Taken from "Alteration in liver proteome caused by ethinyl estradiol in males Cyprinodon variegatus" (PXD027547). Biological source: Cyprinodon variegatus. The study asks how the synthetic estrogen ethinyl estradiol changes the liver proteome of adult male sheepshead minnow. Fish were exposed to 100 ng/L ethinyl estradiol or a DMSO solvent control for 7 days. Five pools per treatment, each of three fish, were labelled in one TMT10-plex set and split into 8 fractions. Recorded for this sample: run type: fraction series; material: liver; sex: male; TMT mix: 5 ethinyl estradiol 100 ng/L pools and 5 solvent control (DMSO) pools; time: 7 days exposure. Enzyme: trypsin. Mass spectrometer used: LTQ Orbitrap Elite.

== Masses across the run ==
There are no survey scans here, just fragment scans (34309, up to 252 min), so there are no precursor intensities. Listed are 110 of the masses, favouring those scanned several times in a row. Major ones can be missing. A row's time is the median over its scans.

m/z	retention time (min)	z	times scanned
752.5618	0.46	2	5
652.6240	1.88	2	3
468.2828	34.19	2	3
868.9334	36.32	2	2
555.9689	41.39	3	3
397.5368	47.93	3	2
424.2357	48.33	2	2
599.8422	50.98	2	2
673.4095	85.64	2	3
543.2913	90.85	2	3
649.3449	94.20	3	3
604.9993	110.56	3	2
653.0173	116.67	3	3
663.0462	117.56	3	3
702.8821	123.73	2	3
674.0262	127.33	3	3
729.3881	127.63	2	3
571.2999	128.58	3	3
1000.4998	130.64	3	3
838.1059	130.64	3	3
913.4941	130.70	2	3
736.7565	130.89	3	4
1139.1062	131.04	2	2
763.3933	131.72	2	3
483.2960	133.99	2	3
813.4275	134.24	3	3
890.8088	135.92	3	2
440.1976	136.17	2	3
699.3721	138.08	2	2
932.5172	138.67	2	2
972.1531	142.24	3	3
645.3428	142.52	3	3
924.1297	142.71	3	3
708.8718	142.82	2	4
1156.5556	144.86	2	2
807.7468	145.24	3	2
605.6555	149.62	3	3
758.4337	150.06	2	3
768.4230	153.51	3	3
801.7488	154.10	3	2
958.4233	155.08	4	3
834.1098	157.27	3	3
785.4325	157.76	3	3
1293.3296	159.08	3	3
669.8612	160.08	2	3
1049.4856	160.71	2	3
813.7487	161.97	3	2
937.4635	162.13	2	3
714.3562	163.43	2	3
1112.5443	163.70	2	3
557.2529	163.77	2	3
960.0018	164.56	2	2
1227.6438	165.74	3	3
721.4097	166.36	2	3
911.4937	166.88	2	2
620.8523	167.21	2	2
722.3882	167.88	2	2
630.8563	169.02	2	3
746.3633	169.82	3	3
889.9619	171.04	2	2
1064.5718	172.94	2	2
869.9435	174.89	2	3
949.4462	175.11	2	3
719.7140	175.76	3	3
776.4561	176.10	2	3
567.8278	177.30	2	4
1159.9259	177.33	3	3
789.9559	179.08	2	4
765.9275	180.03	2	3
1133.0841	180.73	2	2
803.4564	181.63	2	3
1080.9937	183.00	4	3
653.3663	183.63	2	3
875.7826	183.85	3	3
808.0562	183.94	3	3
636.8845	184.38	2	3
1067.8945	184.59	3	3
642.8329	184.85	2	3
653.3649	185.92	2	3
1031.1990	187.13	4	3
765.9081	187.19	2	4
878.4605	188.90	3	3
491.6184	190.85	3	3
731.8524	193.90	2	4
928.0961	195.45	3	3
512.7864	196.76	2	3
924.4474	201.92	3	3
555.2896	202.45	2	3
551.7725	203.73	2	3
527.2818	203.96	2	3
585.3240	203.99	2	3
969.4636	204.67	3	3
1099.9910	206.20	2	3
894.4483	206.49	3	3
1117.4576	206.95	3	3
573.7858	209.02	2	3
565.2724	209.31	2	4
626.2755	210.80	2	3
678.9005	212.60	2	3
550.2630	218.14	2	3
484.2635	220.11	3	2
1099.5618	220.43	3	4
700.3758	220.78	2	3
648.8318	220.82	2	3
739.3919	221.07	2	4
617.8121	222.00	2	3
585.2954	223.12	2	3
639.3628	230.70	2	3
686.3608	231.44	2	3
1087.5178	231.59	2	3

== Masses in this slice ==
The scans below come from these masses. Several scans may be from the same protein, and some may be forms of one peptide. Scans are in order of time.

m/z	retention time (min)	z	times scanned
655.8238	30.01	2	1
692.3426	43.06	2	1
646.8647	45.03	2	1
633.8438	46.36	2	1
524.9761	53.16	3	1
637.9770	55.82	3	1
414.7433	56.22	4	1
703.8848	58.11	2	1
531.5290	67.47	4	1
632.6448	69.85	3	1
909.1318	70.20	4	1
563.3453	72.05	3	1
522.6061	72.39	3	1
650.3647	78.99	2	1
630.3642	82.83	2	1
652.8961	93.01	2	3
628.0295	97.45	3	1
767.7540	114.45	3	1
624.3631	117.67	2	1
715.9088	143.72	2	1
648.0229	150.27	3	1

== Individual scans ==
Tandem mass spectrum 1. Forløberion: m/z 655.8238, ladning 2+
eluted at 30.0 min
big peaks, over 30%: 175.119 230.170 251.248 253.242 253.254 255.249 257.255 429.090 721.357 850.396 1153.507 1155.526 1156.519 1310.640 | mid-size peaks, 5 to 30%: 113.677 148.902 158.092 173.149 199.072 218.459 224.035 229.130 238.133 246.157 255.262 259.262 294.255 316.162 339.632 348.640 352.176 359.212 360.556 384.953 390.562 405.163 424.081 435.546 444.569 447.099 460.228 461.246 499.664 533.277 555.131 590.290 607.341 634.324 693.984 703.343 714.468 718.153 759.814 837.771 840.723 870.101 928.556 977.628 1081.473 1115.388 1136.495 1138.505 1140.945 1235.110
Candidate sequences:
1) [TMT6plex]-ESSTSEQSAR, firm, 99%
Annotation: 1310.640: precursor | 850.396: b6 | 230.170: cleaved tag | 175.119: y1 | 721.357: b5 | 634.324: b4 | 461.246: y4 | 533.277: b3 | 703.343: b5-H2O | 158.092: y1-NH3 | 359.212: b1 | 316.162: y3-NH3 | 246.157: y2 | 590.290: y5 | 229.130: y2-NH3

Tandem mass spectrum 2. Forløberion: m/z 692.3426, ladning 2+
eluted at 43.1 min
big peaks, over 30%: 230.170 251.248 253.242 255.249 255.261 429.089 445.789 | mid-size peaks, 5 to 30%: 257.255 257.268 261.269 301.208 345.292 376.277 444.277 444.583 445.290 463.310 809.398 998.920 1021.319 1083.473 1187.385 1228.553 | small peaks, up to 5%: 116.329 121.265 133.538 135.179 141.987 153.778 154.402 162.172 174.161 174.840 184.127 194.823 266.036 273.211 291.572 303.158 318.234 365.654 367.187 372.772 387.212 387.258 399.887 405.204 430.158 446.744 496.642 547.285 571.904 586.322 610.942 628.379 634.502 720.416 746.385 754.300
Candidate sequences:
1) [TMT6plex]-ANC[Carbamidomethyl]C[Carbamidomethyl]ADSK[TMT6plex], good, 90%
Annotation: 230.170: cleaved tag | 463.310: y2 | 301.208: b1 | 1083.473: y7 | 809.398: y5 | 376.277: y1 | 547.285: a3 | 405.204: y5++ | 273.211: a1 | 387.258: a2

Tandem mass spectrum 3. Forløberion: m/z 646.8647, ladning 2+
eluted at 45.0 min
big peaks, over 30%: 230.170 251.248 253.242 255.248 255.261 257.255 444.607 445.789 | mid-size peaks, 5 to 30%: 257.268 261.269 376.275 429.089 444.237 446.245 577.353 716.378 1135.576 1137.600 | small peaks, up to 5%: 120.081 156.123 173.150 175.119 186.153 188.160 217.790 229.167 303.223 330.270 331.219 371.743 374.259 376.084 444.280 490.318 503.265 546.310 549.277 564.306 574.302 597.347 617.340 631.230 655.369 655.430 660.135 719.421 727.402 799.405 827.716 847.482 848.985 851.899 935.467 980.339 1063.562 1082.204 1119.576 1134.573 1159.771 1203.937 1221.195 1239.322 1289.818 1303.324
Candidate sequences:
1) [TMT6plex]-TN[Deamidated]GAAASNK[TMT6plex], good, 90%
Annotation: 230.170: cleaved tag | 376.275: y1 | 446.245: b2 | 577.353: y3 | 716.378: b6 | 574.302: b4 | 490.318: y2 | 847.482: y7 | 331.219: b1 | 546.310: a4 | 303.223: a1 | 719.421: y5 | 503.265: b3

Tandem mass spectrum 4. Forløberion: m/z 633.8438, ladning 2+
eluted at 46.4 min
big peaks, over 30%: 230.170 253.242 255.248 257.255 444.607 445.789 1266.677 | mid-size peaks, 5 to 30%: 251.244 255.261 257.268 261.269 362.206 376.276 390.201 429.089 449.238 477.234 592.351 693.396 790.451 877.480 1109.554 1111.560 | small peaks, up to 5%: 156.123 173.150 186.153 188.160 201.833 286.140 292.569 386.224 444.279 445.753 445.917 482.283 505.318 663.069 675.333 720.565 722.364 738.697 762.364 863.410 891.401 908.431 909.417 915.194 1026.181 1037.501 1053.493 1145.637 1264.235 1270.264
Candidate sequences:
1) [TMT6plex]-C[Carbamidomethyl]SGEVEK[TMT6plex], tentative, 40%
Annotation: 230.170: cleaved tag | 1266.677: precursor | 790.451: y5 | 390.201: b1 | 477.234: b2 | 362.206: a1 | 376.276: y1 | 449.238: a2 | 877.480: y6 | 891.401: b6 | 762.364: b5 | 505.318: y2 | 863.410: a6

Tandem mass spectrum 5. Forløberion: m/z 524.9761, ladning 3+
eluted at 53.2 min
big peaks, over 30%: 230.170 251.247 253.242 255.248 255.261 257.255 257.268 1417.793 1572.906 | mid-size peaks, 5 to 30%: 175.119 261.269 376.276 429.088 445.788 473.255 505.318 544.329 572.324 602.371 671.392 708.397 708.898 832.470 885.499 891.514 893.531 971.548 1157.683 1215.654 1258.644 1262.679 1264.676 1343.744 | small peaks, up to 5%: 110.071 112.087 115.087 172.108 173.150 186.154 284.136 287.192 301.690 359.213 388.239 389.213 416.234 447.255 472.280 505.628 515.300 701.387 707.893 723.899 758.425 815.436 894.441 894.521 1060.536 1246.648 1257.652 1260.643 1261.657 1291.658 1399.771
Candidate sequences:
1) [TMT6plex]-GEGVVSGRPEK[TMT6plex], firm, 99%
Annotation: 1572.906: precursor | 230.170: cleaved tag | 572.324: b4 | 602.371: y3 | 376.276: y1 | 473.255: b3 | 544.329: a4 | 1157.683: y9 | 971.548: b8 | 505.318: y2 | 671.392: b5 | 885.499: y6-NH3 | 112.087: imm. R-NH3 | 416.234: b2 | 758.425: b6 | 301.690: y3++ | 388.239: a2 | 287.192: b1

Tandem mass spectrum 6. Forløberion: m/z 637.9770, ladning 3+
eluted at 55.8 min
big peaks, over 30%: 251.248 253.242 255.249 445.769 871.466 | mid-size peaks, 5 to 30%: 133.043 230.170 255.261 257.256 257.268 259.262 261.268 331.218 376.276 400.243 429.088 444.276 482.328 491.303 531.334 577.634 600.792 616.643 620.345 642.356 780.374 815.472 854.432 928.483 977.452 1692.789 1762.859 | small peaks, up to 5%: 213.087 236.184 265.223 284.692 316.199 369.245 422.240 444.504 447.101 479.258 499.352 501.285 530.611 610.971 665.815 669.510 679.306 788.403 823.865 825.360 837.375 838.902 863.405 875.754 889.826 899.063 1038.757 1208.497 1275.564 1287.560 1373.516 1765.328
Candidate sequences:
1) [TMT6plex]-RIC[Carbamidomethyl]PDGGM[Oxidation]C[Carbamidomethyl]EDK[TMT6plex], firm, 99%
Annotation: 871.466: b5 | 230.170: cleaved tag | 376.276: y1 | 491.303: y2 | 616.643: precursor-CH4SO+++ | 620.345: y3 | 780.374: y4 | 642.356: b3-NH3 | 928.483: b6 | 133.043: imm. C(cam) | 854.432: b5-NH3 | 977.452: y7-CH4SO | 482.328: b2-NH3 | 499.352: b2

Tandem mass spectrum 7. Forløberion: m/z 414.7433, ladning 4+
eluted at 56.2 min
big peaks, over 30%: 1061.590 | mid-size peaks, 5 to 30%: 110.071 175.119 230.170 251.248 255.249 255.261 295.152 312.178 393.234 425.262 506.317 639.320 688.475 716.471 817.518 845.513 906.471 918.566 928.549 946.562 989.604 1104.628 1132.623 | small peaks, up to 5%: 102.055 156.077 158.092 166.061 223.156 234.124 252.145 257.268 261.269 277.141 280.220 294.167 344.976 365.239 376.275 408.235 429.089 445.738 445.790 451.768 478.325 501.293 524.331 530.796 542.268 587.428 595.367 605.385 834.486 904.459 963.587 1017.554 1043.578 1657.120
Candidate sequences:
1) [TMT6plex]-K[TMT6plex]EETDAVLHR, firm, 99%
Annotation: 1061.590: b5 | 425.262: y3 | 312.178: y2 | 175.119: y1 | 845.513: b3 | 817.518: a3 | 716.471: b2 | 918.566: a4 | 1132.623: b6 | 110.071: imm. H | 946.562: b4 | 688.475: a2 | 295.152: y2-NH3 | 230.170: cleaved tag | 506.317: y4-H2O | 1104.628: a6 | 928.549: b4-H2O | 524.331: y4 | 1043.578: b5-H2O | 587.428: b1 | 595.367: y5 | 158.092: y1-NH3 | 408.235: y3-NH3 | 294.167: y2-H2O | 102.055: imm. E

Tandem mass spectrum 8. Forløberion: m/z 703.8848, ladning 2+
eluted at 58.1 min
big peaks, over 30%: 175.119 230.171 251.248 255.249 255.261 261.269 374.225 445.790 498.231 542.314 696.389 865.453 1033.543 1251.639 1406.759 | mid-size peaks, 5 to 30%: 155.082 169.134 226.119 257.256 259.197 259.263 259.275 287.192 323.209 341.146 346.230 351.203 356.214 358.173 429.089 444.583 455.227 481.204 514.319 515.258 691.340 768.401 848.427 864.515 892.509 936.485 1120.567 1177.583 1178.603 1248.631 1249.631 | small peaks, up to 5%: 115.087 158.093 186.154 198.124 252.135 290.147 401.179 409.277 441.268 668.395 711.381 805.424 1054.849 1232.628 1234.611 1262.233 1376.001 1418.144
Candidate sequences:
1) [TMT6plex]-GSPAPGPVPQDR, firm, 99%
Annotation: 1406.759: precursor | 542.314: b4 | 230.171: cleaved tag | 696.389: b6 | 865.453: y8 | 374.225: b2 | 175.119: y1 | 498.231: y4-NH3 | 1033.543: y10 | 346.230: a2 | 515.258: y4 | 514.319: a4 | 864.515: a8 | 351.203: PGPV internal | 287.192: b1 | 226.119: APG internal | 341.146: PQD internal | 848.427: y8-NH3 | 936.485: y9 | 892.509: b8 | 1120.567: y11 | 259.197: a1 | 768.401: y7 | 356.214: b2-H2O | 252.135: PGP internal | 711.381: y6 | 668.395: a6 | 401.179: y3-NH3 | 158.093: y1-NH3 | 290.147: y2

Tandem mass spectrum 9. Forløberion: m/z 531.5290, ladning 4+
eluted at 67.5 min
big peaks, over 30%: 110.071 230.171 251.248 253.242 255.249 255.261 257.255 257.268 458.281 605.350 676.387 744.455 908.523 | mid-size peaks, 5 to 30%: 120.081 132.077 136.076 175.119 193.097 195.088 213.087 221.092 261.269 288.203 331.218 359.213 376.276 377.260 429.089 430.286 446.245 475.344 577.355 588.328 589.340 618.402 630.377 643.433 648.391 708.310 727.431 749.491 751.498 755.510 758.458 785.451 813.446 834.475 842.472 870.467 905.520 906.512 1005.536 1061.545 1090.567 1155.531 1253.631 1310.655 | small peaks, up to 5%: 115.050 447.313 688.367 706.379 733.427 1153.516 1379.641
Candidate sequences:
1) [TMT6plex]-EVFAHGYSSGDPDK[TMT6plex]R, firm, 99%
Annotation: 110.071: imm. H | 744.455: y4 | 676.387: b4 | 605.350: b3 | 230.171: cleaved tag | 458.281: b2 | 870.467: b6 | 359.213: b1 | 813.446: b5 | 1310.655: y10 | 175.119: y1 | 136.076: imm. Y | 120.081: imm. F | 727.431: y4-NH3 | 193.097: GY-CO internal | 648.391: a4 | 785.451: a5 | 430.286: a2 | 195.088: HG internal | 577.355: a3 | 1090.567: y8 | 331.218: a1 | 630.377: y3-NH3 | 842.472: a6 | 1253.631: y9 | 221.092: GY internal | 213.087: DP internal | 1379.641: b11

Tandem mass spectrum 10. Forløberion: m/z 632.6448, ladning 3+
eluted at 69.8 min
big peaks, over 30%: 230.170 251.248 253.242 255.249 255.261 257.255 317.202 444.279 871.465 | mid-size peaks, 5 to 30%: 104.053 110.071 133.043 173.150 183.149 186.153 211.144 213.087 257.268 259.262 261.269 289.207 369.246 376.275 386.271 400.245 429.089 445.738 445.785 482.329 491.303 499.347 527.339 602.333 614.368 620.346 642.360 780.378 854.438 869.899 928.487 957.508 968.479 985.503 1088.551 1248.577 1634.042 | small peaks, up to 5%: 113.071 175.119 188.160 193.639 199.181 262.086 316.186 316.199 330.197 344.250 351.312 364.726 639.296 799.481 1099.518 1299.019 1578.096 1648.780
Against scan 6, this peptide measures about 16.00 Da lighter. The peaks in common include that scan's b5, b6, y1, y2, y3 and y4.
Candidate sequences:
1) [TMT6plex]-RIC[Carbamidomethyl]PDGGMC[Carbamidomethyl]EDK[TMT6plex], firm, 99%
Annotation: 230.170: cleaved tag | 871.465: b5 | 376.275: y1 | 985.503: b7 | 642.360: b3-NH3 | 620.346: y3 | 491.303: y2 | 780.378: y4 | 957.508: a7 | 928.487: b6 | 133.043: imm. C(cam) | 482.329: b2-NH3 | 104.053: imm. M | 968.479: b7-NH3 | 854.438: b5-NH3 | 386.271: b1 | 602.333: y3-H2O | 330.197: b3++ | 1099.518: b8-NH3 | 193.639: b1++

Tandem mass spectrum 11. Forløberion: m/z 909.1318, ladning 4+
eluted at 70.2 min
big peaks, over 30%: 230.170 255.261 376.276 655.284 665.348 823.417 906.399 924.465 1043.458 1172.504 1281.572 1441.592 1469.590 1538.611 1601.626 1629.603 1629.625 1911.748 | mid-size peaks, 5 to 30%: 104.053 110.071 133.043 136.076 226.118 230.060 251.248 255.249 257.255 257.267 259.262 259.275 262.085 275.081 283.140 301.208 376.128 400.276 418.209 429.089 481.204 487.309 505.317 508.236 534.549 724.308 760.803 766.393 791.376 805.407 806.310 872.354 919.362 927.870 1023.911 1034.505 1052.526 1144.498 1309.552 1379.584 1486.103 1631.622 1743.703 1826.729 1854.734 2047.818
Candidate sequences:
1) [TMT6plex]-AVC[Carbamidomethyl]C[Carbamidomethyl]ADHEHC[Carbamidomethyl]C[Carbamidomethyl]PQGYTC[Carbamidomethyl]NMQTGTC[Carbamidomethyl]EK[TMT6plex] via the M+1 peak, firm, 98%
Annotation: 1601.626: a11 | 1172.504: b8 | 1469.590: b10 | 1911.748: b14 | 823.417: y5 | 924.465: y6 | 906.399: b6 | 665.348: y3 | 1281.572: a9 | 1043.458: b7 | 230.170: cleaved tag | 376.276: y1 | 655.284: b9++ | 1441.592: a10 | 1629.625: b11 | 1854.734: b13 | 505.317: y2 | 927.870: b13++ | 766.393: y4 | 133.043: imm. C(cam) | 136.076: imm. Y | 1052.526: y7 | 301.208: b1 | 1826.729: a13 | 400.276: b2 | 110.071: imm. H | 275.081: C[Carbamidomethyl]N internal | 1309.552: b9 | 226.118: PQ internal | 1034.505: y7-H2O | 283.140: PQG internal | 376.128: TC[Carbamidomethyl]N internal | 262.085: TC[Carbamidomethyl] internal | 806.310: b11-H2O++ | 487.309: y2-H2O | 919.362: b13-NH3++ | 791.376: b5 | 805.407: y5-H2O | 104.053: imm. M

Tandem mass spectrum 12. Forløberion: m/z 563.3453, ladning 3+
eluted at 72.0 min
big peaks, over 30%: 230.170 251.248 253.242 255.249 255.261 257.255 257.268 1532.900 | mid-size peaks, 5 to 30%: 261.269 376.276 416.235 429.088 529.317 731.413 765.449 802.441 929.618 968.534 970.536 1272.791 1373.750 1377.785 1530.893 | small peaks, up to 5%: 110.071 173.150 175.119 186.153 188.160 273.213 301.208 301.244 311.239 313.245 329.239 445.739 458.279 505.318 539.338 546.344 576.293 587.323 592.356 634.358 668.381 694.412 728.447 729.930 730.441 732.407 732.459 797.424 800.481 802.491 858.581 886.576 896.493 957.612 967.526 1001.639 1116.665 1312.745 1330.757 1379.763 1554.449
Candidate sequences:
1) [TMT6plex]-ADIK[TMT6plex]APEEK[TMT6plex], good, 90%
Annotation: 230.170: cleaved tag | 731.413: y4 | 416.235: b2 | 376.276: y1 | 929.618: a5 | 1272.791: y7 | 529.317: b3 | 957.612: b5 | 886.576: b4 | 1312.745: b8 | 858.581: a4 | 505.318: y2 | 301.208: b1 | 694.412: y8++ | 634.358: y3 | 273.213: a1 | 592.356: b7++

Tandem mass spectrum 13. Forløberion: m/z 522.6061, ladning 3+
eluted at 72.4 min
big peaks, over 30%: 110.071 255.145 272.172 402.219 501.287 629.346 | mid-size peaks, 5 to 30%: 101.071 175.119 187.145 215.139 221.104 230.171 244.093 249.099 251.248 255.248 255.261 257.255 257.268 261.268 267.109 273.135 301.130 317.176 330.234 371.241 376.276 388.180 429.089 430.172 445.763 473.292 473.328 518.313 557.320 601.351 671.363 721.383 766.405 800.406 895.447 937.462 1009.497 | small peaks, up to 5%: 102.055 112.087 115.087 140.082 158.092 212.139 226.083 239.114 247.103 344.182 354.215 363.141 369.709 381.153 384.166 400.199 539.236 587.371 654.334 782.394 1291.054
Candidate sequences:
1) [TMT6plex]-GDVQHENWVPR, firm, 99%
Annotation: 110.071: imm. H | 402.219: b2 | 629.346: b4 | 501.287: b3 | 272.172: y2 | 255.145: y2-NH3 | 800.406: y6 | 671.363: y5 | 601.351: a4 | 937.462: y7 | 473.292: a3 | 175.119: y1 | 230.171: cleaved tag | 557.320: y4 | 895.447: b6 | 301.130: NW internal | 1009.497: b7 | 244.093: EN internal | 101.071: imm. Q | 273.135: NW-CO internal | 371.241: y3 | 766.405: b5 | 430.172: ENW internal | 249.099: HE-H2O internal | 267.109: HE internal | 782.394: y6-H2O | 158.092: y1-NH3 | 239.114: HE-CO internal | 654.334: y5-NH3 | 102.055: imm. E | 354.215: y3-NH3 | 381.153: HEN internal | 226.083: EN-H2O internal | 112.087: imm. R-NH3 | 363.141: HEN-H2O internal | 400.199: NWV internal

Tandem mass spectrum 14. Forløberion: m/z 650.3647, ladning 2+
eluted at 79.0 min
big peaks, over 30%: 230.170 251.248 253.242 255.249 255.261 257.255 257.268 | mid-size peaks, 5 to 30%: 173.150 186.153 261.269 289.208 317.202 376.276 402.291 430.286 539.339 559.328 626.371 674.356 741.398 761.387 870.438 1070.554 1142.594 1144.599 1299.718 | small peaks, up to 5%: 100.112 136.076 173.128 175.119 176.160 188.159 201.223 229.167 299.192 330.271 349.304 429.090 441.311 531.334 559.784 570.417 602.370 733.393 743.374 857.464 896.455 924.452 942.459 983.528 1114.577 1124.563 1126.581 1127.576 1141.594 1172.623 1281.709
Candidate sequences:
1) [TMT6plex]-SIEDSYK[TMT6plex], firm, 99%
Annotation: 230.170: cleaved tag | 674.356: b4 | 1299.718: precursor | 317.202: b1 | 626.371: y3 | 376.276: y1 | 761.387: b5 | 289.208: a1 | 559.328: b3 | 741.398: y4 | 402.291: a2 | 430.286: b2 | 539.339: y2 | 870.438: y5 | 896.455: a6 | 531.334: a3 | 983.528: y6 | 924.452: b6 | 136.076: imm. Y | 733.393: a5 | 743.374: b5-H2O

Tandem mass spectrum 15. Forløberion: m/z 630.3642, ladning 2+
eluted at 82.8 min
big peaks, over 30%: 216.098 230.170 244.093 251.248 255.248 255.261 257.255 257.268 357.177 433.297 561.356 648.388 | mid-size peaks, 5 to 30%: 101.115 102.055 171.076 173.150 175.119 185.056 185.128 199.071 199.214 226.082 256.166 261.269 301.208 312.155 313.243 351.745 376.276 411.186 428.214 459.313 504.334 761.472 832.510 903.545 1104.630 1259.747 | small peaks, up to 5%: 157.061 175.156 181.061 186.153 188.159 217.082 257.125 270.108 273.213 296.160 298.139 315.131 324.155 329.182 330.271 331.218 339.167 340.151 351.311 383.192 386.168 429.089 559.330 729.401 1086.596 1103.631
Candidate sequences:
1) NEIAALSGAGK[TMT6plex], firm, 99%
Annotation: 244.093: b2 | 648.388: y5 | 230.170: cleaved tag | 216.098: a2 | 357.177: b3 | 561.356: y4 | 433.297: y2 | 761.472: y6 | 832.510: y7 | 903.545: y8 | 376.276: y1 | 226.082: b2-H2O | 428.214: b4 | 504.334: y3 | 185.128: IA internal | 102.055: imm. E | 256.166: IAA internal | 411.186: b4-NH3 | 339.167: b3-H2O | 340.151: b3-NH3 | 329.182: a3

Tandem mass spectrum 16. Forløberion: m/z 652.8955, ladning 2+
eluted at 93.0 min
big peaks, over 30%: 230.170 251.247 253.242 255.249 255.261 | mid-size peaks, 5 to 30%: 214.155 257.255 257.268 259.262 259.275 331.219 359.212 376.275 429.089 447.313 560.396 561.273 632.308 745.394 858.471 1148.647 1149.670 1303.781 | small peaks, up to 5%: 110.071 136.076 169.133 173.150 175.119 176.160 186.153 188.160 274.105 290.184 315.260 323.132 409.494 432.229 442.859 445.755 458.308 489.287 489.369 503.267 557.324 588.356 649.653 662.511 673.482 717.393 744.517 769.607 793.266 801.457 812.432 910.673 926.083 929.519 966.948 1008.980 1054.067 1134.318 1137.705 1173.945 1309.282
Candidate sequences:
1) [TMT6plex]-ESDALLAK[TMT6plex], firm, 99%
Annotation: 230.170: cleaved tag | 561.273: b3 | 632.308: b4 | 745.394: b5 | 376.275: y1 | 447.313: y2 | 858.471: b6 | 331.219: a1 | 359.212: b1 | 560.396: y3 | 717.393: a5 | 673.482: y4 | 744.517: y5 | 929.519: b7

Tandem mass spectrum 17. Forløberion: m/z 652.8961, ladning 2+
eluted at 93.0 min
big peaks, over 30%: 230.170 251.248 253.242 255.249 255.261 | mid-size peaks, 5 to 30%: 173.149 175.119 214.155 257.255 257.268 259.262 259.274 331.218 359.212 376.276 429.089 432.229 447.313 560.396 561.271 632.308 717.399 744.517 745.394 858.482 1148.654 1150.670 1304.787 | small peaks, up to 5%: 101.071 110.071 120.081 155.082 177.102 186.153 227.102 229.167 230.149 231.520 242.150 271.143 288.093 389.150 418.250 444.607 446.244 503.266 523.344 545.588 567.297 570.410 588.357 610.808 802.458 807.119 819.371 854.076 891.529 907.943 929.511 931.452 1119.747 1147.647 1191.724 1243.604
Same precursor as scan 16 and at about the same time. Shared peaks include that scan's b4, b5, b6, b7, y1, y2, y3 and y5.
Candidate sequences:
1) [TMT6plex]-ESDALLAK[TMT6plex], firm, 99%
Annotation: 230.170: cleaved tag | 561.271: b3 | 1304.787: precursor | 376.276: y1 | 632.308: b4 | 745.394: b5 | 858.482: b6 | 359.212: b1 | 717.399: a5 | 331.218: a1 | 447.313: y2 | 560.396: y3 | 744.517: y5 | 418.250: a2 | 929.511: b7 | 446.244: b2

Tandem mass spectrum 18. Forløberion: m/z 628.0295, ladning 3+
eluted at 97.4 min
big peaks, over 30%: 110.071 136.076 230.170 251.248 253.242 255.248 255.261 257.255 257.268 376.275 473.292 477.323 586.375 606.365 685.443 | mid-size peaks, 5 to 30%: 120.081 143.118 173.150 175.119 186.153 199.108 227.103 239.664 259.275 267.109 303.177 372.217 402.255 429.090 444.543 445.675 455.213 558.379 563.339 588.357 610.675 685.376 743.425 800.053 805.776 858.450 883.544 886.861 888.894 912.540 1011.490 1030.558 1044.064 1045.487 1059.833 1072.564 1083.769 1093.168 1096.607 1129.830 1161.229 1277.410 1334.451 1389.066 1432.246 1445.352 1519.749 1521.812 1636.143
Candidate sequences:
1) [TMT6plex]-TAAIVPELDHETK[TMT6plex], firm, 99%
Annotation: 586.375: b4 | 473.292: b3 | 230.170: cleaved tag | 685.443: b5 | 110.071: imm. H | 477.323: y2 | 606.365: y3 | 376.275: y1 | 402.255: b2 | 743.425: y4 | 455.213: PELD internal | 558.379: a4 | 858.450: y5 | 372.217: y4++ | 588.357: y3-H2O

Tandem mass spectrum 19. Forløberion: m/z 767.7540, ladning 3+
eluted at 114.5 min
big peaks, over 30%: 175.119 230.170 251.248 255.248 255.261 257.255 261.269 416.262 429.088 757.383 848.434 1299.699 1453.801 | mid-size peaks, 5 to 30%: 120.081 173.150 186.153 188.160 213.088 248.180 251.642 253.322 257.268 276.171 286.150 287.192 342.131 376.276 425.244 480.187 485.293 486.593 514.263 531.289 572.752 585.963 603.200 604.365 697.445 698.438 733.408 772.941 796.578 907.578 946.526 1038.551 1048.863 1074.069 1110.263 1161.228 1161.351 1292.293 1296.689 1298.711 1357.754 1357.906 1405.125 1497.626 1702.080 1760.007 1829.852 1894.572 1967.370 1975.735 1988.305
Candidate sequences:
1) [TMT6plex]-GPTFTDPLK[TMT6plex]EPEDLQR, firm, 99%
Annotation: 230.170: cleaved tag | 848.434: b6 | 757.383: y6 | 416.262: y3 | 175.119: y1 | 733.408: b5 | 287.192: b1 | 485.293: b3 | 697.445: PLK[TMT6plex]E internal | 120.081: imm. F | 772.941: b10++ | 286.150: y2-NH3 | 514.263: y4-NH3 | 531.289: y4 | 342.131: PED internal

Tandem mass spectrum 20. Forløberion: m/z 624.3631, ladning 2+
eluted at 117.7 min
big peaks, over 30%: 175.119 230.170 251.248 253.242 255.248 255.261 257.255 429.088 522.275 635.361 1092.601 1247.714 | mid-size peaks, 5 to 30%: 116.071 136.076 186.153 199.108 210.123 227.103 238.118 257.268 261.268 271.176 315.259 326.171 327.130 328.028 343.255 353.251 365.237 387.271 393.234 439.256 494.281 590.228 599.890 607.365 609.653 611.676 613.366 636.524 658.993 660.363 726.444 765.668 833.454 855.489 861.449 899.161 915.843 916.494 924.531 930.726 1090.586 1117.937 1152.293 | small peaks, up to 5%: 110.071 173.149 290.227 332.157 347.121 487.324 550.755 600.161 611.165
Candidate sequences:
1) [TMT6plex]-YELPEVIR, firm, 99%
Annotation: 1247.714: precursor | 230.170: cleaved tag | 175.119: y1 | 635.361: b3 | 522.275: b2 | 326.171: PEV internal | 613.366: y5 | 833.454: a5 | 861.449: b5 | 271.176: y2-NH3 | 387.271: y3 | 855.489: y7 | 726.444: y6 | 393.234: b1 | 136.076: imm. Y | 607.365: a3 | 494.281: a2 | 365.237: a1 | 439.256: LPEV internal

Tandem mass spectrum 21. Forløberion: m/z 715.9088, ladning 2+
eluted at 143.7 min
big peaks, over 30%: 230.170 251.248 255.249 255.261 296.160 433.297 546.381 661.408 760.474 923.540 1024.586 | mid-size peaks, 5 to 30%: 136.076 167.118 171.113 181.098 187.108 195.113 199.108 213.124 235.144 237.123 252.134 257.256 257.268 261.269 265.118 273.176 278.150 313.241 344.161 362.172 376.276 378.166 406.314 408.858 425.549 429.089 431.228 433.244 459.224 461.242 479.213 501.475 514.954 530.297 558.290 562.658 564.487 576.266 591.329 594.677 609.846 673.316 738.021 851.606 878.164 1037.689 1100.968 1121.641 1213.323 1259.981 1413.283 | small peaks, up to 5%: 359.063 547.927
Candidate sequences:
1) [Acetyl]-AVPPTYVDLGK[TMT6plex], firm, 99%
Annotation: 661.408: y4 | 760.474: y5 | 433.297: y2 | 546.381: y3 | 1024.586: y7 | 230.170: cleaved tag | 923.540: y6 | 296.160: PPT internal | 181.098: PT-H2O internal | 199.108: PT internal | 344.161: PTY-H2O internal | 1121.641: y8 | 376.276: y1 | 171.113: LG internal | 136.076: imm. Y | 237.123: TY-CO internal | 195.113: b2-H2O | 362.172: PTY internal | 609.846: y9++ | 459.224: PPTY internal | 673.316: PPTYVD internal | 278.150: PPT-H2O internal | 265.118: TY internal | 576.266: PTYVD internal | 378.166: YVD internal | 558.290: PPTYV internal | 213.124: b2 | 479.213: TYVD internal | 461.242: PTYV internal

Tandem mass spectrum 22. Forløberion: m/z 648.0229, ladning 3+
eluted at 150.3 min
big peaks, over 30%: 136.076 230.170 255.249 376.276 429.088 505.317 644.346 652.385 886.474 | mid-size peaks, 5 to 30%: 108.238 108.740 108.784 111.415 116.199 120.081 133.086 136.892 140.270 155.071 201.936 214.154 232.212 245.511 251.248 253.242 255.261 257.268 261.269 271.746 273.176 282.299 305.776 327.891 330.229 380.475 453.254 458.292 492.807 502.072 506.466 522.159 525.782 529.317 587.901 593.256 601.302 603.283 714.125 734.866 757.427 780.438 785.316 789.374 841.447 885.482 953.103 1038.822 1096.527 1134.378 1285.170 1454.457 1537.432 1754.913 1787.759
Candidate sequences:
1) [TMT6plex]-VAEDIEYLQFEK[TMT6plex], firm, 99%
Annotation: 644.346: b4 | 136.076: imm. Y | 886.474: b6 | 376.276: y1 | 652.385: y3 | 230.170: cleaved tag | 505.317: y2 | 757.427: b5 | 780.438: y4 | 529.317: b3 | 120.081: imm. F

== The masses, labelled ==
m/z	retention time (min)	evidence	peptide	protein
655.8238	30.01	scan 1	[TMT6plex]-ESSTSEQSAR	ATP synthase subunit gamma (A0A3Q2DDK9)
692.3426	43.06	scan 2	[TMT6plex]-ANC[Carbamidomethyl]C[Carbamidomethyl]ADSK[TMT6plex]	Granulin b (A0A3Q2DTQ9)
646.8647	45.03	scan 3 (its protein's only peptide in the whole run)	[TMT6plex]-TN[Deamidated]GAAASNK[TMT6plex]	small monomeric GTPase (A0A3Q2CQR0) (rests on one peptide)
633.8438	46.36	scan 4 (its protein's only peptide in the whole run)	[TMT6plex]-C[Carbamidomethyl]SGEVEK[TMT6plex] (only a guess)	AIG1-type G domain-containing protein (A0A3Q2CC91), if the peptide is right (rests on one peptide)
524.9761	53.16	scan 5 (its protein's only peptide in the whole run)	[TMT6plex]-GEGVVSGRPEK[TMT6plex]	StAR related lipid transfer domain containing 5 (A0A3Q2GLW4) (rests on one peptide)
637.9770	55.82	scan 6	[TMT6plex]-RIC[Carbamidomethyl]PDGGM[Oxidation]C[Carbamidomethyl]EDK[TMT6plex]	Granulin b (A0A3Q2DTQ9)
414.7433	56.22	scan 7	[TMT6plex]-K[TMT6plex]EETDAVLHR	5'-nucleotidase domain containing 2 (A0A3Q2DHY9)
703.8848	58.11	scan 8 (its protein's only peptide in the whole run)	[TMT6plex]-GSPAPGPVPQDR	Glutathione S-transferase omega (A0A3Q2DA87) (rests on one peptide)
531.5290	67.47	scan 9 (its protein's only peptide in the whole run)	[TMT6plex]-EVFAHGYSSGDPDK[TMT6plex]R	Glutathione S-transferase 3, mitochondrial (A0A3Q2DYN7) (rests on one peptide)
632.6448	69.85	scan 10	[TMT6plex]-RIC[Carbamidomethyl]PDGGMC[Carbamidomethyl]EDK[TMT6plex]	Granulin b (A0A3Q2DTQ9)
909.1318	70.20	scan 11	[TMT6plex]-AVC[Carbamidomethyl]C[Carbamidomethyl]ADHEHC[Carbamidomethyl]C[Carbamidomethyl]PQGYTC[Carbamidomethyl]NMQTGTC[Carbamidomethyl]EK[TMT6plex] via the M+1 peak	Granulin b (A0A3Q2DTQ9)
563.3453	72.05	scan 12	[TMT6plex]-ADIK[TMT6plex]APEEK[TMT6plex]	ATP synthase subunit gamma (A0A3Q2DDK9)
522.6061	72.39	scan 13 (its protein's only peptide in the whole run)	[TMT6plex]-GDVQHENWVPR	Soluble calcium-activated nucleotidase 1 (A0A3Q2E1T9) (rests on one peptide)
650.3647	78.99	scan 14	[TMT6plex]-SIEDSYK[TMT6plex]	NADH dehydrogenase [ubiquinone] 1 alpha subcomplex subunit 10, mitochondrial (A0A3Q2E5M2)
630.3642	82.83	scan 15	NEIAALSGAGK[TMT6plex]	ATP synthase subunit gamma (A0A3Q2DDK9)
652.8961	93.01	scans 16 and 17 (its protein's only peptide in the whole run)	[TMT6plex]-ESDALLAK[TMT6plex]	threonine--tRNA ligase (A0A3Q2DYR6) (rests on one peptide)
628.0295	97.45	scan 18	[TMT6plex]-TAAIVPELDHETK[TMT6plex]	5'-nucleotidase domain containing 2 (A0A3Q2DHY9)
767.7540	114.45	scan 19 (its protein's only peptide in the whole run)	[TMT6plex]-GPTFTDPLK[TMT6plex]EPEDLQR	Uroporphyrinogen decarboxylase (A0A3Q2CIS0) (rests on one peptide)
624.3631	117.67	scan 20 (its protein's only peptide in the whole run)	[TMT6plex]-YELPEVIR	Solute carrier family 38 member 4 (A0A3Q2E8X7) (rests on one peptide)
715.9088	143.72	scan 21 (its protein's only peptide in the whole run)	[Acetyl]-AVPPTYVDLGK[TMT6plex]	Non-selective voltage-gated ion channel VDAC1 (A0A3Q2CZ33) (rests on one peptide)
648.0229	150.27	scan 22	[TMT6plex]-VAEDIEYLQFEK[TMT6plex]	NADH dehydrogenase [ubiquinone] 1 alpha subcomplex subunit 10, mitochondrial (A0A3Q2E5M2)

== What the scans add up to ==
- Scans 1, 12 and 15: 3 peptides of ATP synthase subunit gamma (A0A3Q2DDK9). These scans cover residues 88-96, 125-135 and 253-262 of its 307 residues.
- Scans 2, 6, 10 and 11: 3 peptides of Granulin b (A0A3Q2DTQ9). These scans cover residues 14-25, 626-651 and 706-713 of its 766 residues.
- Scans 7 and 18: 2 peptides of 5'-nucleotidase domain containing 2 (A0A3Q2DHY9). These scans cover residues 331-340 and 459-471 of its 604 residues.
- Scans 14 and 22: 2 peptides of NADH dehydrogenase [ubiquinone] 1 alpha subcomplex subunit 10, mitochondrial (A0A3Q2E5M2). These scans cover residues 236-242 and 269-280 of its 355 residues.